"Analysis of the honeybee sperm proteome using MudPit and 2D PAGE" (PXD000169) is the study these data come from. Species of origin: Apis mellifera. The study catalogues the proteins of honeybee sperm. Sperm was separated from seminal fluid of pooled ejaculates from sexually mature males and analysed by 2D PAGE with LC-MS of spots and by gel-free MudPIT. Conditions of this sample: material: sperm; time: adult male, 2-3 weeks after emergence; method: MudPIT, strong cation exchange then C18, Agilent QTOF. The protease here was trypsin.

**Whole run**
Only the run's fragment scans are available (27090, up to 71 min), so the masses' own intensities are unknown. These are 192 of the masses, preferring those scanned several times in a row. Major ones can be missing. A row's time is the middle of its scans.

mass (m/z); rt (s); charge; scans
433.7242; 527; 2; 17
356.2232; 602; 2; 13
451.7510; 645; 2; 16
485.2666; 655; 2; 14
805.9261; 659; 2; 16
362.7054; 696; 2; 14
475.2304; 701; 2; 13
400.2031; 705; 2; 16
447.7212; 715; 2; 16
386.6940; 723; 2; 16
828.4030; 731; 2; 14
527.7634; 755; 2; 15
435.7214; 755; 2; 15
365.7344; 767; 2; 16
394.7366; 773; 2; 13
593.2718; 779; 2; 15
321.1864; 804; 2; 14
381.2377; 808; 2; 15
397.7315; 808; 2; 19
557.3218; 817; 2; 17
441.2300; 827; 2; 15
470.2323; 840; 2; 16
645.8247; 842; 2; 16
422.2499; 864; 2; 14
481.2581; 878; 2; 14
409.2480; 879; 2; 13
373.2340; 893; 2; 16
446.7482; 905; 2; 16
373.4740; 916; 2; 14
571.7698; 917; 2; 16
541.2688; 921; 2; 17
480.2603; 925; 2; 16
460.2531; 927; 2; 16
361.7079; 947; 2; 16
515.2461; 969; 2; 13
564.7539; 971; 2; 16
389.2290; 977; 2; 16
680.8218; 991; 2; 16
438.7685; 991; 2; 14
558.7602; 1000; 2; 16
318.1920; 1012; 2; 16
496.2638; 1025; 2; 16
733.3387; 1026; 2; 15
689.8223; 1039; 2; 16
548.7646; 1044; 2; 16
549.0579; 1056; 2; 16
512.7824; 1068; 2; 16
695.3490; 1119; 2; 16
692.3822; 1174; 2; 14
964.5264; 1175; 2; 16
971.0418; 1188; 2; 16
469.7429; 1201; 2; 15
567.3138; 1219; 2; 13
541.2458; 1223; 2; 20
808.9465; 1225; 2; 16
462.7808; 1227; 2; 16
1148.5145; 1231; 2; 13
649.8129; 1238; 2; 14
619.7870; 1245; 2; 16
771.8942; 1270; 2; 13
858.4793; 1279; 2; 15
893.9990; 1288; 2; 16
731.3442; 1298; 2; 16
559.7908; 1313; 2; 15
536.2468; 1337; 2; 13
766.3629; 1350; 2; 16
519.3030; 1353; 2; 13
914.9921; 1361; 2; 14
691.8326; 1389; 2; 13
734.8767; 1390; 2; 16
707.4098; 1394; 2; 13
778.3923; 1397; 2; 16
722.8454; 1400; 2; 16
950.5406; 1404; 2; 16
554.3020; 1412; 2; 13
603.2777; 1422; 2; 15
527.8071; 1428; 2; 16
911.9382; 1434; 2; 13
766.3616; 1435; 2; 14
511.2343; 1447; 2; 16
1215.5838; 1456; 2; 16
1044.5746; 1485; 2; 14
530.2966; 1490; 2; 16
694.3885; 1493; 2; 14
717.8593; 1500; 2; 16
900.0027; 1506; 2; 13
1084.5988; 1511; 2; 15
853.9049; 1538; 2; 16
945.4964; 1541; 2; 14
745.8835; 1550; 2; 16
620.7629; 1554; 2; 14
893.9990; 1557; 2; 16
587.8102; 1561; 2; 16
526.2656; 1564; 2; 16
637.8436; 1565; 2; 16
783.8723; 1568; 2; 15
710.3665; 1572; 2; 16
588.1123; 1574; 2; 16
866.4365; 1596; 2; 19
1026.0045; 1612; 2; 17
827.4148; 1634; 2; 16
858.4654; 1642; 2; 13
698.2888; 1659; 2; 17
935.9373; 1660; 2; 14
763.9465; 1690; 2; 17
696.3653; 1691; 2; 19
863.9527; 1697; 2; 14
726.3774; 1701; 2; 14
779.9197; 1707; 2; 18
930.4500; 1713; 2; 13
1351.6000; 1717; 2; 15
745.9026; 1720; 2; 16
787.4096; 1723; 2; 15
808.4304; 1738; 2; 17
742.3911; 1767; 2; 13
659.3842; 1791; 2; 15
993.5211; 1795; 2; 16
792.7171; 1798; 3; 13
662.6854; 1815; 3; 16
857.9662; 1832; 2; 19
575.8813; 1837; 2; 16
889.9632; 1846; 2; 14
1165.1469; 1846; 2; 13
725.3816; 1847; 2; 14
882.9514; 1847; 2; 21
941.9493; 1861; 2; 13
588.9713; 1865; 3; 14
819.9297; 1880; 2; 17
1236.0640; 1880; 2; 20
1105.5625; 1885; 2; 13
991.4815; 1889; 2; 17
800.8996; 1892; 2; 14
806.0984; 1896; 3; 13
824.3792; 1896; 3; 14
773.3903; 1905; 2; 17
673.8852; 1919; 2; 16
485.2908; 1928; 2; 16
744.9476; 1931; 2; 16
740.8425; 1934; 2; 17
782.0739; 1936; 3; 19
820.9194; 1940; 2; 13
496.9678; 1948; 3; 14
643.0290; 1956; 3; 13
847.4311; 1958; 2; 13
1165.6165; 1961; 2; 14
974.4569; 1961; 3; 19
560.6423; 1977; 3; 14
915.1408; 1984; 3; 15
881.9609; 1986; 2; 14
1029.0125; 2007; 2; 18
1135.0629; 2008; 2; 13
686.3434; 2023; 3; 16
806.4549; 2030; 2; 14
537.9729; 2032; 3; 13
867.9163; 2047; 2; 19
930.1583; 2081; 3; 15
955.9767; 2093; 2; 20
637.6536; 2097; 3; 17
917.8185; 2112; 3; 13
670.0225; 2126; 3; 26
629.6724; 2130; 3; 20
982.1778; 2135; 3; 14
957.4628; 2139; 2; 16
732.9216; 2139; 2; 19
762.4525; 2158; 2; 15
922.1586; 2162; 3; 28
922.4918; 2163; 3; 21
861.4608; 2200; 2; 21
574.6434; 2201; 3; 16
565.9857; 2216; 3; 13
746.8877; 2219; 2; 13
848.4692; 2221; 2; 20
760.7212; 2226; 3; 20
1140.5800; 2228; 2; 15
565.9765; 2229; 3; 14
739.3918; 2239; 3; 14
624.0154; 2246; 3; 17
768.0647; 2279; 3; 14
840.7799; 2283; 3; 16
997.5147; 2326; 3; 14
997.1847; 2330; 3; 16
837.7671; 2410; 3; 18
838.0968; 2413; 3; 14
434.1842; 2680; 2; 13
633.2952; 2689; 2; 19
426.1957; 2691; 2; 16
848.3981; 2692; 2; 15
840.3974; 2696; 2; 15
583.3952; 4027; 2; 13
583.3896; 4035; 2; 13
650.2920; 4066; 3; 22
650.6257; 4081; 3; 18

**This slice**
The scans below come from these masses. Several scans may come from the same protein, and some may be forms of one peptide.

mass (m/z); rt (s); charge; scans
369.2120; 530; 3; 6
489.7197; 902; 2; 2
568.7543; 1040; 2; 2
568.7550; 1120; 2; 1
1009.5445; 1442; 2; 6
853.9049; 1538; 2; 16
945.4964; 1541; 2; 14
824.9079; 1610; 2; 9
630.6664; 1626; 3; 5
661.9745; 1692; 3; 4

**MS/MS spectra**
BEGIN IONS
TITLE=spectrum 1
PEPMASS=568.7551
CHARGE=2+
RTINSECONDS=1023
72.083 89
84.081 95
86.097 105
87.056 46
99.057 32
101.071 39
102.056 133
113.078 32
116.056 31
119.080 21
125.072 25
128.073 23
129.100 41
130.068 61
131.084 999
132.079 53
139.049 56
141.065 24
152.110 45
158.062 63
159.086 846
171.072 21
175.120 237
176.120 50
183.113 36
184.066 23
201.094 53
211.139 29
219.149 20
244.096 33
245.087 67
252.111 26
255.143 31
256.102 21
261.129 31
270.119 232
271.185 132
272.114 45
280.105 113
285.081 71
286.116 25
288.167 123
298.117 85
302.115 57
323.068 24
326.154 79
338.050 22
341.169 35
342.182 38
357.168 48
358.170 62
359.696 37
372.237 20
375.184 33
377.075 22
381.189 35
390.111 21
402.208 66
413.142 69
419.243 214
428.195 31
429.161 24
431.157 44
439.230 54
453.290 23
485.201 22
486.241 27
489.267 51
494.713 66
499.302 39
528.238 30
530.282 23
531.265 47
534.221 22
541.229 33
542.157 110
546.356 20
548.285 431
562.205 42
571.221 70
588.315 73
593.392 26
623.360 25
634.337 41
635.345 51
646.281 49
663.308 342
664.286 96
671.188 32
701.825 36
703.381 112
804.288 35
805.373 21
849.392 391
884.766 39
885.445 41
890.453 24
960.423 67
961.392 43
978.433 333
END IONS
Explained peaks:
ion	m/z
y1	175.120
y3	419.243
y4	548.285
y5	663.308
y6	849.392
y7	978.433
y4-H2O	530.282
y5-NH3	646.281
y7-H2O	960.423
b2-H2O	141.065
a2	131.084
int WD	302.115
int EWD-H2O	413.142
int EWD	431.157
imm(L/I)	86.097
imm(E)	102.056
y1 isotope	176.120
Peptide matches:
1. SAEWDEMLR (confidence 0.99)

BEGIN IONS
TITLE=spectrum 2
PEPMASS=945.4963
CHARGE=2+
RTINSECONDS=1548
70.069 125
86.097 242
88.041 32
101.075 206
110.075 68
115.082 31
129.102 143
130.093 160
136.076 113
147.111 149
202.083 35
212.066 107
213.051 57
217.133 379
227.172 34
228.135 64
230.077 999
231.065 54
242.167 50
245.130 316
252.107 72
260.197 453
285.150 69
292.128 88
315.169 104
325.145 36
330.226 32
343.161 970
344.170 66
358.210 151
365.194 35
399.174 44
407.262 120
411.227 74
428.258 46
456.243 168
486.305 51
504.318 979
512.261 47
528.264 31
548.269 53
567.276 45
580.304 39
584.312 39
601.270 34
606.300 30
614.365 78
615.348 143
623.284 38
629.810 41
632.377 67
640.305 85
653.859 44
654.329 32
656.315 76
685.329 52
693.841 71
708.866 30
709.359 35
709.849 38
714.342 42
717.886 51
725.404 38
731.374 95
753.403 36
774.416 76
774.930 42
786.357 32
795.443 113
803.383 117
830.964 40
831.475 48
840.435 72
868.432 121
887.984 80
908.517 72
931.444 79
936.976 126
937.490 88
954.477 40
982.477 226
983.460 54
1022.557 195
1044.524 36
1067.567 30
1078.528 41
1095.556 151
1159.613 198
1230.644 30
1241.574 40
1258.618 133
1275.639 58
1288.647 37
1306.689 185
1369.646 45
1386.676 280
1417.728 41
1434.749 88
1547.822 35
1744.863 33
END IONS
Explained peaks:
ion	m/z
y1	147.111
y2	260.197
y3	407.262
y4	504.318
y5	632.377
y6	795.443
y7	908.517
y8	1022.557
y9	1159.613
y9++	580.304
y10	1306.689
y10++	653.859
y11	1434.749
y11++	717.886
y12	1547.822
y12++	774.416
y13++	830.964
y14++	887.984
b2	230.077
b3	343.161
b4	456.243
b5	584.312
b6	731.374
b7	868.432
b8	982.477
b9	1095.556
b9++	548.269
b10	1258.618
b10++	629.810
b11	1386.676
b11++	693.841
y1-H2O	129.102
y4-H2O	486.305
y5-NH3	615.348
y11-NH3	1417.728
y11-NH3++	709.359
b2-H2O	212.066
b2-NH3	213.051
b3-H2O	325.145
b5-NH3	567.276
b6-NH3	714.342
b9-NH3	1078.528
b10-NH3	1241.574
b11-NH3	1369.646
b11-NH3++	685.329
a1	88.041
a2	202.083
a3	315.169
a7	840.435
a8	954.477
a9	1067.567
parent-NH3++	936.976
int PF-CO	217.133
int LL	227.172
int NL	228.135
int PF	245.130
int HN	252.107
int YQ	292.128
int PFL	358.210
int HNI	365.194
int FHN	399.174
int FHNI	512.261
imm(L/I)	86.097
imm(Y)	136.076
b3 isotope	344.170
y11-NH3++ isotope	709.849
y12++ isotope	774.930
y13++ isotope	831.475
parent-NH3++ isotope	937.490
Peptide matches:
1. DNLLQFHNIYQPFLK (confidence 0.99)

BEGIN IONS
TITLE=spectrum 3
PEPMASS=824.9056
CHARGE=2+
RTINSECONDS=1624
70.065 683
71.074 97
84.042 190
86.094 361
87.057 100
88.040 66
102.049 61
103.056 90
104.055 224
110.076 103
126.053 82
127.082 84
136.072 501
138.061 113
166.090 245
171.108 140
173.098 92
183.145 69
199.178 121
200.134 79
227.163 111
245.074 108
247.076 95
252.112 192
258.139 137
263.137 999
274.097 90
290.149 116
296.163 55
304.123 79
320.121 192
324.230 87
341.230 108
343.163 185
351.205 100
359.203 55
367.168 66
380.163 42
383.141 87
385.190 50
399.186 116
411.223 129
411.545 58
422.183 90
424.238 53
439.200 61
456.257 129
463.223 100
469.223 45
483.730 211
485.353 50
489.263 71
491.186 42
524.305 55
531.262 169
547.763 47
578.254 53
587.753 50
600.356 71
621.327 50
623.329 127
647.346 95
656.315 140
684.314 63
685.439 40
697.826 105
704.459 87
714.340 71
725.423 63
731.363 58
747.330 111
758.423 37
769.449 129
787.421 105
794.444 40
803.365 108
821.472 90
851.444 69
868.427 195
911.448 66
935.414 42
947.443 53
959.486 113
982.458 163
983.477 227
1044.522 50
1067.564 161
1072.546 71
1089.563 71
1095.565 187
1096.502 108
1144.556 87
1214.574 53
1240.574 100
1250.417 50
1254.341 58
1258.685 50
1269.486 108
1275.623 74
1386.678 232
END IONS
Compared with scan 2, this peptide measures about 241.18 Da lighter. Recurring here: that scan's b3, b6, b7, b8, b9 and b11. Shifted by that mass: that scan's y4 to 263.137 (y2 here).
Explained peaks:
ion	m/z
y1	166.090
y2	263.137
b3	343.163
b4	456.257
b6	731.363
b7	868.427
b8	982.458
b9	1095.565
b11	1386.678
b6-NH3	714.340
b10-H2O	1240.574
a1	88.040
a9	1067.564
imm(P)	70.065
imm(Q-NH3)	84.042
imm(L/I)	86.094
imm(N)	87.057
Peptide matches:
1. DNLLQFHNIYQPF (confidence 0.99)

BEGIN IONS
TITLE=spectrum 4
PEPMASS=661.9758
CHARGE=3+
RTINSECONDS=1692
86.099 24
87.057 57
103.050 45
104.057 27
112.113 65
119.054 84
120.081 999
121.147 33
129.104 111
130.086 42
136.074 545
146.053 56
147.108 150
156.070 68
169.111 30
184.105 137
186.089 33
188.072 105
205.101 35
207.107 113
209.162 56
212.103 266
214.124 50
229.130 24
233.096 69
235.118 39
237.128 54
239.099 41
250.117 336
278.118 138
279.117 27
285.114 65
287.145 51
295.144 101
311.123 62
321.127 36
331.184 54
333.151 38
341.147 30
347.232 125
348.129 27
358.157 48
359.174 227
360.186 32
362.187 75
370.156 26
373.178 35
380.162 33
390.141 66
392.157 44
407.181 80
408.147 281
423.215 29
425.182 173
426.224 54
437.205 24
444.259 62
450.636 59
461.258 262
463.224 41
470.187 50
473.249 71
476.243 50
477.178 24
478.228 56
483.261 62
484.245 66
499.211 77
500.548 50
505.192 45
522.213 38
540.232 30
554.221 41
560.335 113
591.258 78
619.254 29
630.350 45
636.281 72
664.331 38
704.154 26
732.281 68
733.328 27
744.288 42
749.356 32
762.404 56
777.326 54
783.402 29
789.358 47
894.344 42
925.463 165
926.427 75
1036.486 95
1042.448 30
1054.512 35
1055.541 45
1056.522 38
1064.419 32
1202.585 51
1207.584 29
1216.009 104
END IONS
Explained peaks:
ion	m/z
y1	147.108
y3	347.232
y4	461.258
y5	560.335
y7	762.404
y8	925.463
y8++	463.224
y9	1054.512
b2	278.118
b3	425.182
b5	636.281
y1-H2O	129.104
y1-NH3	130.086
y4-NH3	444.259
y6-NH3	630.350
y7-NH3++	373.178
y9-H2O	1036.486
y15-H2O++	926.427
b3-H2O	407.181
b3-NH3	408.147
b4-NH3	505.192
b5-NH3	619.254
b8-NH3	1042.448
a1	87.057
a2	250.117
int PN-CO	184.105
int PN	212.103
int FF	295.144
int FPN	359.174
imm(F)	120.081
imm(Y)	136.074
b2 isotope	279.117
Peptide matches:
1. NYFPNFFEYDSVNSLK (confidence 0.99)

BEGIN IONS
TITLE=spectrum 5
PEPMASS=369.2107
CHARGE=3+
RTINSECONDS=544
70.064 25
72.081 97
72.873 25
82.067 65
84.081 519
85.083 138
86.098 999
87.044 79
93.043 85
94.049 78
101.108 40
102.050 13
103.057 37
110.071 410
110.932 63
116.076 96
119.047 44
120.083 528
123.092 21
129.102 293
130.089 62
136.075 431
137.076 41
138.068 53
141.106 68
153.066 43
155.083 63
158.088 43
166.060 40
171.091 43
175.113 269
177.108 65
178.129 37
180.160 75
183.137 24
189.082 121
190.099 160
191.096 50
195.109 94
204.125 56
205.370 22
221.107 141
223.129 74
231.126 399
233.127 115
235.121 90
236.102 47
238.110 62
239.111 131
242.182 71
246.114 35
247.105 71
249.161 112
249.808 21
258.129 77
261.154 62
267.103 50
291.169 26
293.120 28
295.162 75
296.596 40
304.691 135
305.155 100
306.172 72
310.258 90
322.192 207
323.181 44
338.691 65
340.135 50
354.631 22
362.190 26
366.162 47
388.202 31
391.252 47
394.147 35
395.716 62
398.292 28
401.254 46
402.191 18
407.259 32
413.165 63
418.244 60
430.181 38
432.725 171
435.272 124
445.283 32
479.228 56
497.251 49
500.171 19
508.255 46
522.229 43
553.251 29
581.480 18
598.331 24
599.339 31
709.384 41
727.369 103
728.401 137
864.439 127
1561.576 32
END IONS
Explained peaks:
ion	m/z
y1	175.113
y2	322.192
y3	435.272
y4	598.331
y5	727.369
y6	864.439
y6++	432.725
b2	242.182
y1-NH3	158.088
y2-NH3	305.155
y3-NH3	418.244
y4-NH3++	291.169
y5-H2O	709.384
imm(K-NH3)	84.081
imm(L/I)	86.098
imm(K)	101.108
imm(H)	110.071
imm(F)	120.083
imm(Y)	136.075
imm(Y) isotope	137.076
Peptide matches:
1. LKHEYLFR (confidence 0.99)

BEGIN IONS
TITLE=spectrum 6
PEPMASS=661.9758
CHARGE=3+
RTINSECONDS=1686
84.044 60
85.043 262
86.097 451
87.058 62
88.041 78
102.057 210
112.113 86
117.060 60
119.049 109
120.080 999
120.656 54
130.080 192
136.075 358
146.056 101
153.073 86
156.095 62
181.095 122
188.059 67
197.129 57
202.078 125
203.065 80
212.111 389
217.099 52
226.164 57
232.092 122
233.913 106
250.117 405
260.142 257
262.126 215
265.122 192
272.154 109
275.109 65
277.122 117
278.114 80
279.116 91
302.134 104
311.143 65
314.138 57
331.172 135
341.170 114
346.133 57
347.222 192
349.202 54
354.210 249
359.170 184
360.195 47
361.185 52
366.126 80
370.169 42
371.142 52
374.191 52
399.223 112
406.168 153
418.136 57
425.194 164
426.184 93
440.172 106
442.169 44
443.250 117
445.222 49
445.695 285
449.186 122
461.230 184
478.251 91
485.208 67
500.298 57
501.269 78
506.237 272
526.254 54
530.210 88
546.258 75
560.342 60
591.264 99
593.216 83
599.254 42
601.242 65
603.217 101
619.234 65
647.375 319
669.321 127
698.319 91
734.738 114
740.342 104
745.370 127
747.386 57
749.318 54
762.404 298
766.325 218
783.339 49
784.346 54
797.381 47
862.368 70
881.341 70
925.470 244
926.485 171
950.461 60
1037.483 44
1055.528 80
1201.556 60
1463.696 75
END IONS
Same precursor as scan 4 and at about the same time. Recurring here: that scan's b2, y3, y5, y7 and y8.
Explained peaks:
ion	m/z
y3	347.222
y5	560.342
y6	647.375
y7	762.404
y8	925.470
y10	1201.556
b2	278.114
b3	425.194
b6	783.339
y4-H2O	443.250
y5-NH3++	272.154
y7-NH3	745.370
y9-NH3	1037.483
b5-NH3	619.234
b6-NH3	766.325
a1	87.058
a2	250.117
int DSV	302.134
int FPN	359.170
int YDS	366.126
int FPNF	506.237
imm(E-H2O)	84.044
imm(L/I)	86.097
imm(D)	88.041
imm(E)	102.057
imm(F)	120.080
imm(Y)	136.075
y8 isotope	926.485
Peptide matches:
1. NYFPNFFEYDSVNSLK (confidence 0.99)

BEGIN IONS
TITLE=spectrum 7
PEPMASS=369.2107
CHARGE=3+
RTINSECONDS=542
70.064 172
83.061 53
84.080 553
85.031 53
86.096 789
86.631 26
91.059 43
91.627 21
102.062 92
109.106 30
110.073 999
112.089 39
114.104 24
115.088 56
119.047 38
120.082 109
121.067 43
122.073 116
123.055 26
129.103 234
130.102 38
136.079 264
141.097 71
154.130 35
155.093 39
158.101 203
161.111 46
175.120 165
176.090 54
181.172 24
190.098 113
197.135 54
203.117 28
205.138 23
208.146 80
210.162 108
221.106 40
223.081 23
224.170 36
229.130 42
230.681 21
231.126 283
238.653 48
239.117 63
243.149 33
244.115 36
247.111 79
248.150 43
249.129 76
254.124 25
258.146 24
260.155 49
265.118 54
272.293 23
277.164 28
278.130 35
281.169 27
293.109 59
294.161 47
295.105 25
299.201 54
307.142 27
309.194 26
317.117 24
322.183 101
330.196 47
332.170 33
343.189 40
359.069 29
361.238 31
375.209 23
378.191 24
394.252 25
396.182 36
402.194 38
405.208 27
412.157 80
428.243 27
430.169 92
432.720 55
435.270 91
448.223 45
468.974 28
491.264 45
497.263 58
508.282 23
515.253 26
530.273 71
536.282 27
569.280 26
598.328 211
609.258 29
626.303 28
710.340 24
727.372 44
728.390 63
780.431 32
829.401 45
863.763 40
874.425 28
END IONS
Same precursor as scan 5 and at about the same time. Shared peaks include scan 5's y2, y3, y4, y5 and y6++.
Explained peaks:
ion	m/z
y1	175.120
y2	322.183
y3	435.270
y4	598.328
y5	727.372
y6++	432.720
b4	508.282
y5-NH3	710.340
b2-H2O	224.170
b3-H2O	361.238
b4-NH3	491.264
int HEY-H2O	412.157
int HEY	430.169
imm(K-NH3)	84.080
imm(L/I)	86.096
imm(H)	110.073
imm(R-NH3)	112.089
imm(F)	120.082
imm(Y)	136.079
Peptide matches:
1. LKHEYLFR (confidence 0.90)

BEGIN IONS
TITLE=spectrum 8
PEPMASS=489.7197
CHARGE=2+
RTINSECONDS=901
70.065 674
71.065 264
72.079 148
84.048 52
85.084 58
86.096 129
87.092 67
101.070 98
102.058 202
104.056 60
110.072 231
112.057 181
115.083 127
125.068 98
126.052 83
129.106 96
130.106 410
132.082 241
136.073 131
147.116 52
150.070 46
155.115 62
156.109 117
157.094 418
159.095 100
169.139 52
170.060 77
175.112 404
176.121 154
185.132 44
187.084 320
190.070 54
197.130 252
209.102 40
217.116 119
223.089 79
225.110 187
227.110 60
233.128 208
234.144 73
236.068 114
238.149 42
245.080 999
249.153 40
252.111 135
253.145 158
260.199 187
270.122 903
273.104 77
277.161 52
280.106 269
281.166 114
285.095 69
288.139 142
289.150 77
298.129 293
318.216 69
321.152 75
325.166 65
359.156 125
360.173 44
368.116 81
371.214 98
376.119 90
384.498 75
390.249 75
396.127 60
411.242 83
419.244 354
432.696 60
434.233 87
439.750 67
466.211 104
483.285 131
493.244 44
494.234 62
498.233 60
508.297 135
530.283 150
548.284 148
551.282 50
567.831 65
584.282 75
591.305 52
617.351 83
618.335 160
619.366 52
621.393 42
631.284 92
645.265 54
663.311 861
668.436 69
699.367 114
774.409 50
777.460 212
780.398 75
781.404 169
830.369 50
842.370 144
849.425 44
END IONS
Relative to scan 1, the neutral mass is about 158.07 Da lighter. The peaks in common include that scan's y3, y4 and y5.
Explained peaks:
ion	m/z
y3	419.244
y4	548.284
y5	663.311
y4-H2O	530.283
a1	102.058
a2	288.139
imm(L/I)	86.096
imm(W)	159.095
Peptide matches:
1. EWDEMLR (confidence 0.95)

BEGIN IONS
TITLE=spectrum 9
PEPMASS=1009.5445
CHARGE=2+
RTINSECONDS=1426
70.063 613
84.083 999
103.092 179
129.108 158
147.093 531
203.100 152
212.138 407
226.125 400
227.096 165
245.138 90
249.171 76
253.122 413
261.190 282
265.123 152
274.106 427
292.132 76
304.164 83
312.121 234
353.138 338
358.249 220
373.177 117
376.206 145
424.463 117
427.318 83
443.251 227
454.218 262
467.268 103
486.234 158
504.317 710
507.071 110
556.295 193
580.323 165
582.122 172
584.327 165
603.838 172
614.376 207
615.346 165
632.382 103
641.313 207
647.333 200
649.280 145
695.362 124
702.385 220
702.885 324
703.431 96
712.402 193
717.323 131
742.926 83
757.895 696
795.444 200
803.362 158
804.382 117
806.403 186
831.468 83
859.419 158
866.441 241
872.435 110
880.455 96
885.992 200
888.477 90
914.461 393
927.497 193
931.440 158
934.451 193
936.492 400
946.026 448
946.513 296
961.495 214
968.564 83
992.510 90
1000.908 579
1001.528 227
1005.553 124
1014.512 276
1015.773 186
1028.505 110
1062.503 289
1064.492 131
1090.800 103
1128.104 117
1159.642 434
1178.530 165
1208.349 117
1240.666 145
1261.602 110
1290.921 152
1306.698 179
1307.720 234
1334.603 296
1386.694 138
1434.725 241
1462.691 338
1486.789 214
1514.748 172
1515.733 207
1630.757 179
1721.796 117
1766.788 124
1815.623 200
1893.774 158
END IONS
Against scan 2, the neutral mass is about 128.10 Da heavier. Shared peaks include scan 2's y4, y5, y6, y10 and y11. Shifted by that mass, divided by the ion's charge: scan 2's b4 to 584.327 (b5 here), b5 to 712.402 (b6 here), b10 to 1386.694 (b11 here), b11 to 1514.748 (b12 here), b11++ to 757.895 (b12++ here).
Explained peaks:
ion	m/z
y4	504.317
y5	632.382
y6	795.444
y9	1159.642
y9++	580.323
y10	1306.698
y11	1434.725
b5	584.327
b6	712.402
b11	1386.694
b12	1514.748
b12++	757.895
b13++	806.403
b15++	936.492
y5-NH3	615.346
y8-NH3	1005.553
b2-H2O	226.125
b2-NH3	227.096
b4-NH3	454.218
b6-NH3	695.362
b10-NH3++	603.838
b15-H2O++	927.497
a12	1486.789
imm(P)	70.063
imm(K-NH3)	84.083
y10 isotope	1307.720
b12 isotope	1515.733
Peptide matches:
1. KDNLLQFHNIYQPFLK (confidence 0.99)

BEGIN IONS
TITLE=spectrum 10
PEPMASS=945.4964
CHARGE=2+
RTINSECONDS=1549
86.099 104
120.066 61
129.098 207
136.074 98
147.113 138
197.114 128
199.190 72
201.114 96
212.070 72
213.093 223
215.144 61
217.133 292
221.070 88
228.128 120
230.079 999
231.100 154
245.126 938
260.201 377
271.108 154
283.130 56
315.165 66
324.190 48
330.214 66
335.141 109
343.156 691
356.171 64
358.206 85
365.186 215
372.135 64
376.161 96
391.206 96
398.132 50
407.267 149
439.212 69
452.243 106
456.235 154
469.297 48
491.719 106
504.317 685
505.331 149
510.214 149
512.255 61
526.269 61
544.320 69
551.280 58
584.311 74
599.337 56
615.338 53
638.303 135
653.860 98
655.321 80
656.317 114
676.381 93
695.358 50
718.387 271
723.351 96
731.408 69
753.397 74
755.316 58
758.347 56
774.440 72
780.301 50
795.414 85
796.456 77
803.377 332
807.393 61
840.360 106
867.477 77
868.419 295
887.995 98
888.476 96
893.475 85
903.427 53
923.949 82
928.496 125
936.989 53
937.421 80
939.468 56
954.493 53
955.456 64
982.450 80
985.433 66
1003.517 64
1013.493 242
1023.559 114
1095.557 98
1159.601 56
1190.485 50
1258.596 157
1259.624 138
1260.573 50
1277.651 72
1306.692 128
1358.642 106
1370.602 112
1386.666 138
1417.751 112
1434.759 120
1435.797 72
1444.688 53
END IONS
The same precursor as scan 2 and at about the same time. Shared peaks include scan 2's y2, y3, y4, y9, y10, y10++, y11 and y14++.
Explained peaks:
ion	m/z
y1	147.113
y2	260.201
y3	407.267
y4	504.317
y6	795.414
y9	1159.601
y10	1306.692
y10++	653.860
y11	1434.759
y12++	774.440
y14++	887.995
b2	230.079
b3	343.156
b4	456.235
b5	584.311
b7	868.419
b8	982.450
b9	1095.557
b10	1258.596
b11	1386.666
y5-NH3	615.338
y11-NH3	1417.751
b2-H2O	212.070
b4-NH3	439.212
b13-NH3++	807.393
a3	315.165
parent-NH3++	936.989
int PF-CO	217.133
int PF	245.126
int PFL	358.206
int HNI	365.186
int FHNI	512.255
int LQFH	526.269
imm(L/I)	86.099
imm(Y)	136.074
Peptide matches:
1. DNLLQFHNIYQPFLK (confidence 0.99)

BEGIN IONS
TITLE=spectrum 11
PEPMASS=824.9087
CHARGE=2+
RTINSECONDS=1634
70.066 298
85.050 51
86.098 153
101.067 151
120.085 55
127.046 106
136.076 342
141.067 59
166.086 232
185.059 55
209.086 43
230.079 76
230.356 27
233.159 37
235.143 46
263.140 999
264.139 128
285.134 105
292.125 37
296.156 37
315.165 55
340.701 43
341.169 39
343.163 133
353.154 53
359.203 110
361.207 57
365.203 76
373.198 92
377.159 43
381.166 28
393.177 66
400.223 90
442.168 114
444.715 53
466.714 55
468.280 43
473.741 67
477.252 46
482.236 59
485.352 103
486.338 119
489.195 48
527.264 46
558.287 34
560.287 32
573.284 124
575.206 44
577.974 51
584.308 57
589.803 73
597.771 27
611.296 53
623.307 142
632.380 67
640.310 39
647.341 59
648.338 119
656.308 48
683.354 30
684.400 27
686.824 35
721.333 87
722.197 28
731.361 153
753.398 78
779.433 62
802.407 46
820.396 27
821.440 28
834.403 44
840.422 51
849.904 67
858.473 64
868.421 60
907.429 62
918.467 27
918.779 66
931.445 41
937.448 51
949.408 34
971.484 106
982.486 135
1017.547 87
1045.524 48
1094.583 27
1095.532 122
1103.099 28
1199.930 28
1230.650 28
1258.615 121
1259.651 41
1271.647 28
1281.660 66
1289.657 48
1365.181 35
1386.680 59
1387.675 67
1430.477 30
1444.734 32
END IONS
The same precursor as scan 3 and at about the same time. Shared peaks include scan 3's b3, b6, b7, b11, y1 and y2.
Explained peaks:
ion	m/z
y1	166.086
y2	263.140
y7	918.467
b2	230.079
b3	343.163
b5	584.308
b6	731.361
b7	868.421
b8	982.486
b9	1095.532
b10	1258.615
b11	1386.680
y10-NH3	1289.657
a3	315.165
imm(P)	70.066
imm(L/I)	86.098
imm(Y)	136.076
y2 isotope	264.139
b11 isotope	1387.675
Peptide matches:
1. DNLLQFHNIYQPF (confidence 0.99)

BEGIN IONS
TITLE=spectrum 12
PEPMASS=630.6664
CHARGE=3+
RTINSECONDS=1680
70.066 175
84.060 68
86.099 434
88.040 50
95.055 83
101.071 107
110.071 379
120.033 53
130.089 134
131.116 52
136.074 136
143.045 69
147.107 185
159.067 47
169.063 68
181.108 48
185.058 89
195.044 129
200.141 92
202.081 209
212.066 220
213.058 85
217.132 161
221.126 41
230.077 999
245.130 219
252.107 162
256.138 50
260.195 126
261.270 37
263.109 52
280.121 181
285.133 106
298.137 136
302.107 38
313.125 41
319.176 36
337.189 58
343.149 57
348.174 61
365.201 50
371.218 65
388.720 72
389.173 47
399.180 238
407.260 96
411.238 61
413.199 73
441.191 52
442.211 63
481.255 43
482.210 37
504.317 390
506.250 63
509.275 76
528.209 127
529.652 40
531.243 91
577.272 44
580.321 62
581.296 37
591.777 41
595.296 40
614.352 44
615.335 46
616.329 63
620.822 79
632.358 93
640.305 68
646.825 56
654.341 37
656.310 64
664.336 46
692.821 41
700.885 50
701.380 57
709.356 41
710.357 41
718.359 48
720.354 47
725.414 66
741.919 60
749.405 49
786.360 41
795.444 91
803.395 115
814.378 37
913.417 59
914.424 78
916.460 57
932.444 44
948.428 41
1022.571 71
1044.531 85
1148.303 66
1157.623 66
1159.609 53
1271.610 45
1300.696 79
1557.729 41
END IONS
The same neutral mass as scan 2, at another charge, but 2 min later. Shared peaks include that scan's b2, y2, y3, y4, y6, y8 and y9.
Explained peaks:
ion	m/z
y2	260.195
y3	407.260
y4	504.317
y5	632.358
y6	795.444
y8	1022.571
y9	1159.609
y9++	580.321
b2	230.077
b3	343.149
y1-NH3	130.089
y5-NH3	615.335
y11-NH3++	709.356
b2-H2O	212.066
b2-NH3	213.058
b10-H2O++	620.822
a1	88.040
a2	202.081
int PF-CO	217.132
int PF	245.130
int HN	252.107
int FH	285.133
int FHN	399.180
imm(P)	70.066
imm(L/I)	86.099
imm(Q)	101.071
imm(H)	110.071
imm(Y)	136.074
Peptide matches:
1. DNLLQFHNIYQPFLK (confidence 0.99)

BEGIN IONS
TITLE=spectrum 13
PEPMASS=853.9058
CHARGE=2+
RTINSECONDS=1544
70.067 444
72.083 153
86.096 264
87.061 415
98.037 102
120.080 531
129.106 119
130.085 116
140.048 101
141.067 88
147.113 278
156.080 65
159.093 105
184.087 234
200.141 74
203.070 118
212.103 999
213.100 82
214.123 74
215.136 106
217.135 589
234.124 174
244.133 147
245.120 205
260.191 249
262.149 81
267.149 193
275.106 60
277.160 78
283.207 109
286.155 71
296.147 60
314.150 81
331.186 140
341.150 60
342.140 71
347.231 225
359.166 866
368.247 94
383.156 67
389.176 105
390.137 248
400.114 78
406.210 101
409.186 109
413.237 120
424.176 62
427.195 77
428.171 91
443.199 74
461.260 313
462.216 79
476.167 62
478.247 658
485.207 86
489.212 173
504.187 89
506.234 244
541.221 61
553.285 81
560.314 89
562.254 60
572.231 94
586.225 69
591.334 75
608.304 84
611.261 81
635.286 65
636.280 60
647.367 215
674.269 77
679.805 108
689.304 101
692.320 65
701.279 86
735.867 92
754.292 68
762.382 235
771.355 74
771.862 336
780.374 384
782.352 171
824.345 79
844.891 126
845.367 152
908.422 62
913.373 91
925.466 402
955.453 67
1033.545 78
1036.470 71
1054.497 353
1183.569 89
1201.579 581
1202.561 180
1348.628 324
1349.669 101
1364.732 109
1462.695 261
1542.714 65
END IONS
Against scan 4, this peptide measures about 277.11 Da lighter. The peaks in common include that scan's y1, y3, y4, y8 and y9. Moved by the same mass: scan 4's b5 to 359.166 (b3 here).
Explained peaks:
ion	m/z
y1	147.113
y2	260.191
y3	347.231
y4	461.260
y5	560.314
y6	647.367
y7	762.382
y8	925.466
y9	1054.497
y10	1201.579
y11	1348.628
y12	1462.695
y13++	780.374
b2	245.120
b3	359.166
b4	506.234
b6	782.352
y1-NH3	130.085
y8-NH3	908.422
y9-H2O	1036.470
y10-H2O	1183.569
y13-H2O++	771.355
y13-NH3++	771.862
b3-H2O	341.150
b3-NH3	342.140
b4-NH3	489.212
b5-H2O	635.286
b5-NH3	636.280
b13-H2O	1542.714
a2	217.135
a3	331.186
a4	478.247
parent-H2O++	844.891
parent-NH3++	845.367
int PN	212.103
int NFF	409.186
int FFE	424.176
imm(P)	70.067
imm(V)	72.083
imm(L/I)	86.096
imm(F)	120.080
Peptide matches:
1. FPNFFEYDSVNSLK (confidence 0.99)

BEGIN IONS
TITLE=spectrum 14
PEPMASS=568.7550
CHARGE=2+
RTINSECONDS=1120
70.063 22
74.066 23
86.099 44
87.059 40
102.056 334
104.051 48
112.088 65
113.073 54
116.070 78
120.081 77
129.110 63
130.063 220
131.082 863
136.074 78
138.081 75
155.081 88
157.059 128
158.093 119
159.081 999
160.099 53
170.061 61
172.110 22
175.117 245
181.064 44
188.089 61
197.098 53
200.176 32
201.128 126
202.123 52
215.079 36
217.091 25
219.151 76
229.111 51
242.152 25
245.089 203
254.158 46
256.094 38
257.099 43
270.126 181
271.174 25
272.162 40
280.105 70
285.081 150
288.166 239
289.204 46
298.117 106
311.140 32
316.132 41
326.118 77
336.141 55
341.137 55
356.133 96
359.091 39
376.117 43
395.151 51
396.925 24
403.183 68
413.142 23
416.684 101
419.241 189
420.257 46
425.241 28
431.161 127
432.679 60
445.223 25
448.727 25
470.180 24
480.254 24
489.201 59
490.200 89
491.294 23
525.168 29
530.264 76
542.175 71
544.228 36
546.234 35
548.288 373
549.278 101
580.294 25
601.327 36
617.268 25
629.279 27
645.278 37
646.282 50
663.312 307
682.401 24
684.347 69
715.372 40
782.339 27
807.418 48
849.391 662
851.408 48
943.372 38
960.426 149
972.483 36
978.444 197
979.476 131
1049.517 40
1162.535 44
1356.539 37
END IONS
The same precursor as scan 1, but 2 min later. Shared peaks include that scan's y1, y3, y4, y5, y6 and y7.
Explained peaks:
ion	m/z
y1	175.117
y3	419.241
y4	548.288
y5	663.312
y6	849.391
y7	978.444
b2	159.081
y1-NH3	158.093
y2-NH3	271.174
y4-H2O	530.264
y5-NH3	646.282
y6-NH3++	416.684
y7-H2O	960.426
a2	131.082
int EW-H2O	298.117
int EW	316.132
int DEM	376.117
int EWD-H2O	413.142
int EWD	431.161
int DEML	489.201
imm(L/I)	86.099
imm(E)	102.056
imm(M)	104.051
imm(R-NH3)	112.088
imm(R)	129.110
Peptide matches:
1. SAEWDEMLR (confidence 0.99)

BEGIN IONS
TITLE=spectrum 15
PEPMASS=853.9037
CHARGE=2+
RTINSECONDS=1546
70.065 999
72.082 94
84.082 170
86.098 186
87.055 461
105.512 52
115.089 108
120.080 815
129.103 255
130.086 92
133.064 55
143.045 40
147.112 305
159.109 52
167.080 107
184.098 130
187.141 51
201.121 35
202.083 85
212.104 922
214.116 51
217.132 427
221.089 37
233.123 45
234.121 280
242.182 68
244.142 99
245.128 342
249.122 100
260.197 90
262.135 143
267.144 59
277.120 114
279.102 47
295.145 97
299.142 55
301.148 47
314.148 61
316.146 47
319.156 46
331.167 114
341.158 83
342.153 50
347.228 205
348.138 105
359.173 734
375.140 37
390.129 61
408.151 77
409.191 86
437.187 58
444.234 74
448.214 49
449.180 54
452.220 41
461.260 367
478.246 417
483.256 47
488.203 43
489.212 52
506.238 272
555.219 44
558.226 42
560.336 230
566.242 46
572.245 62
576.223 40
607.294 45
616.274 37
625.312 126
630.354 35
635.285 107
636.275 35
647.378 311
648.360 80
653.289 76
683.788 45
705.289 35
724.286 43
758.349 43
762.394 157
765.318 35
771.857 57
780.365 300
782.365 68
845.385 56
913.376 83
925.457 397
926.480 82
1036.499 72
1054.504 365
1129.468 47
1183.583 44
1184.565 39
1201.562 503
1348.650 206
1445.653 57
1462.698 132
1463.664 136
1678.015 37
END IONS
Same precursor as scan 13 and at about the same time. Shared peaks include that scan's y6, y7, y8, y9, y10, y11, y12 and y13++.
Explained peaks:
ion	m/z
y1	147.112
y2	260.197
y3	347.228
y4	461.260
y5	560.336
y6	647.378
y7	762.394
y8	925.457
y9	1054.504
y10	1201.562
y11	1348.650
y12	1462.698
y13++	780.365
b2	245.128
b3	359.173
b4	506.238
b5	653.289
b6	782.365
y1-H2O	129.103
y1-NH3	130.086
y2-H2O	242.182
y4-NH3	444.234
y6-NH3	630.354
y9-H2O	1036.499
y10-H2O	1183.583
y10-NH3	1184.565
y12-NH3	1445.653
y13-NH3++	771.857
b3-H2O	341.158
b3-NH3	342.153
b4-NH3	489.212
b5-H2O	635.285
b5-NH3	636.275
b6-NH3	765.318
b9-H2O	1129.468
a2	217.132
a3	331.167
a4	478.246
a5	625.312
parent-NH3++	845.385
int SL	201.121
int NS	202.083
int PN	212.104
int VN	214.116
int FE-CO	249.122
int FF-CO	267.144
int FE	277.120
int YD	279.102
int FF	295.145
int SVN	301.148
int NFF	409.191
imm(P)	70.065
imm(V)	72.082
imm(K-NH3)	84.082
imm(L/I)	86.098
imm(N)	87.055
imm(F)	120.080
Peptide matches:
1. FPNFFEYDSVNSLK (confidence 0.99)

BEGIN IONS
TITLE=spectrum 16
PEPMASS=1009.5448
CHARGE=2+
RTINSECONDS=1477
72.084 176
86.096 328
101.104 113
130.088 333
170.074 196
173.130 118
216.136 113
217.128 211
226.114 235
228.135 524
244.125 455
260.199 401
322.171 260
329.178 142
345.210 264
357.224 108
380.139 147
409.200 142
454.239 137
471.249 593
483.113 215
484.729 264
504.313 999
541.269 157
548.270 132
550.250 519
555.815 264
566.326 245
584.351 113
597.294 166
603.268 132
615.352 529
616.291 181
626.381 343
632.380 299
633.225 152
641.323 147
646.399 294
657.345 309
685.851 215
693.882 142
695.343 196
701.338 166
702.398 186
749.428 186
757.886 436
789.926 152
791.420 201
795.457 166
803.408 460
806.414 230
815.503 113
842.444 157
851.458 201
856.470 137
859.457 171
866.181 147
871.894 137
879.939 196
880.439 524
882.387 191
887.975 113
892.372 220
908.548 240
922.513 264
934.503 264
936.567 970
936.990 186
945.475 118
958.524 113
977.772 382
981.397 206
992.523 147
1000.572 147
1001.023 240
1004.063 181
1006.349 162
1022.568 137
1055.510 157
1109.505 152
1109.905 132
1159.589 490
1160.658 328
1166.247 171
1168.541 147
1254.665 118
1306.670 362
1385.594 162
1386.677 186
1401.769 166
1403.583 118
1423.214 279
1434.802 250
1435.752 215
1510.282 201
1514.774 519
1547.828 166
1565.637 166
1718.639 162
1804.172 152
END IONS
Same precursor as scan 9. Recurring here: scan 9's b11, b12, b12++, b13++, y4, y5, y6 and y10.
Explained peaks:
ion	m/z
y2	260.199
y4	504.313
y5	632.380
y6	795.457
y7	908.548
y8	1022.568
y9	1159.589
y10	1306.670
y11	1434.802
y12	1547.828
y14++	887.975
y15++	945.475
b2	244.125
b4	471.249
b5	584.351
b7	859.457
b11	1386.677
b11++	693.882
b12	1514.774
b12++	757.886
b13++	806.414
b14++	879.939
y1-NH3	130.088
y5-NH3	615.352
y15-NH3++	936.990
b2-H2O	226.114
b4-NH3	454.239
b5-H2O	566.326
b6-NH3	695.343
b7-NH3	842.444
a1	101.104
a2	216.136
parent-H2O++	1000.572
parent-NH3++	1001.023
imm(L/I)	86.096
Peptide matches:
1. KDNLLQFHNIYQPFLK (confidence 0.99)

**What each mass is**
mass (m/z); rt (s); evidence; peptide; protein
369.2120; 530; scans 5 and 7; LKHEYLFR; Multiple inositol polyphosphate phosphatase 1 (A0A7M7MSW0)
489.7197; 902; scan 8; EWDEMLR; Multiple inositol polyphosphate phosphatase 1 (A0A7M7MSW0)
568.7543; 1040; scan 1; SAEWDEMLR; Multiple inositol polyphosphate phosphatase 1 (A0A7M7MSW0)
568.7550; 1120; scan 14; SAEWDEMLR; Multiple inositol polyphosphate phosphatase 1 (A0A7M7MSW0)
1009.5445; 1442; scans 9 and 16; KDNLLQFHNIYQPFLK; Multiple inositol polyphosphate phosphatase 1 (A0A7M7MSW0)
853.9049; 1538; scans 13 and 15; FPNFFEYDSVNSLK; Multiple inositol polyphosphate phosphatase 1 (A0A7M7MSW0)
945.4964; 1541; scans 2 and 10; DNLLQFHNIYQPFLK; Multiple inositol polyphosphate phosphatase 1 (A0A7M7MSW0)
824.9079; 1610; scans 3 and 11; DNLLQFHNIYQPF; Multiple inositol polyphosphate phosphatase 1 (A0A7M7MSW0)
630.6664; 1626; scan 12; DNLLQFHNIYQPFLK; Multiple inositol polyphosphate phosphatase 1 (A0A7M7MSW0)
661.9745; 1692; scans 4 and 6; NYFPNFFEYDSVNSLK; Multiple inositol polyphosphate phosphatase 1 (A0A7M7MSW0)

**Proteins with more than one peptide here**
- Scans 1, 2, 3, 4, 5, 6, 7, 8, 9, 10, 11, 12, 13, 14, 15 and 16: 8 peptides of Multiple inositol polyphosphate phosphatase 1 (LOC724619, A0A7M7MSW0). These scans cover residues 180-201, 232-247 and 263-271 of its 473 residues.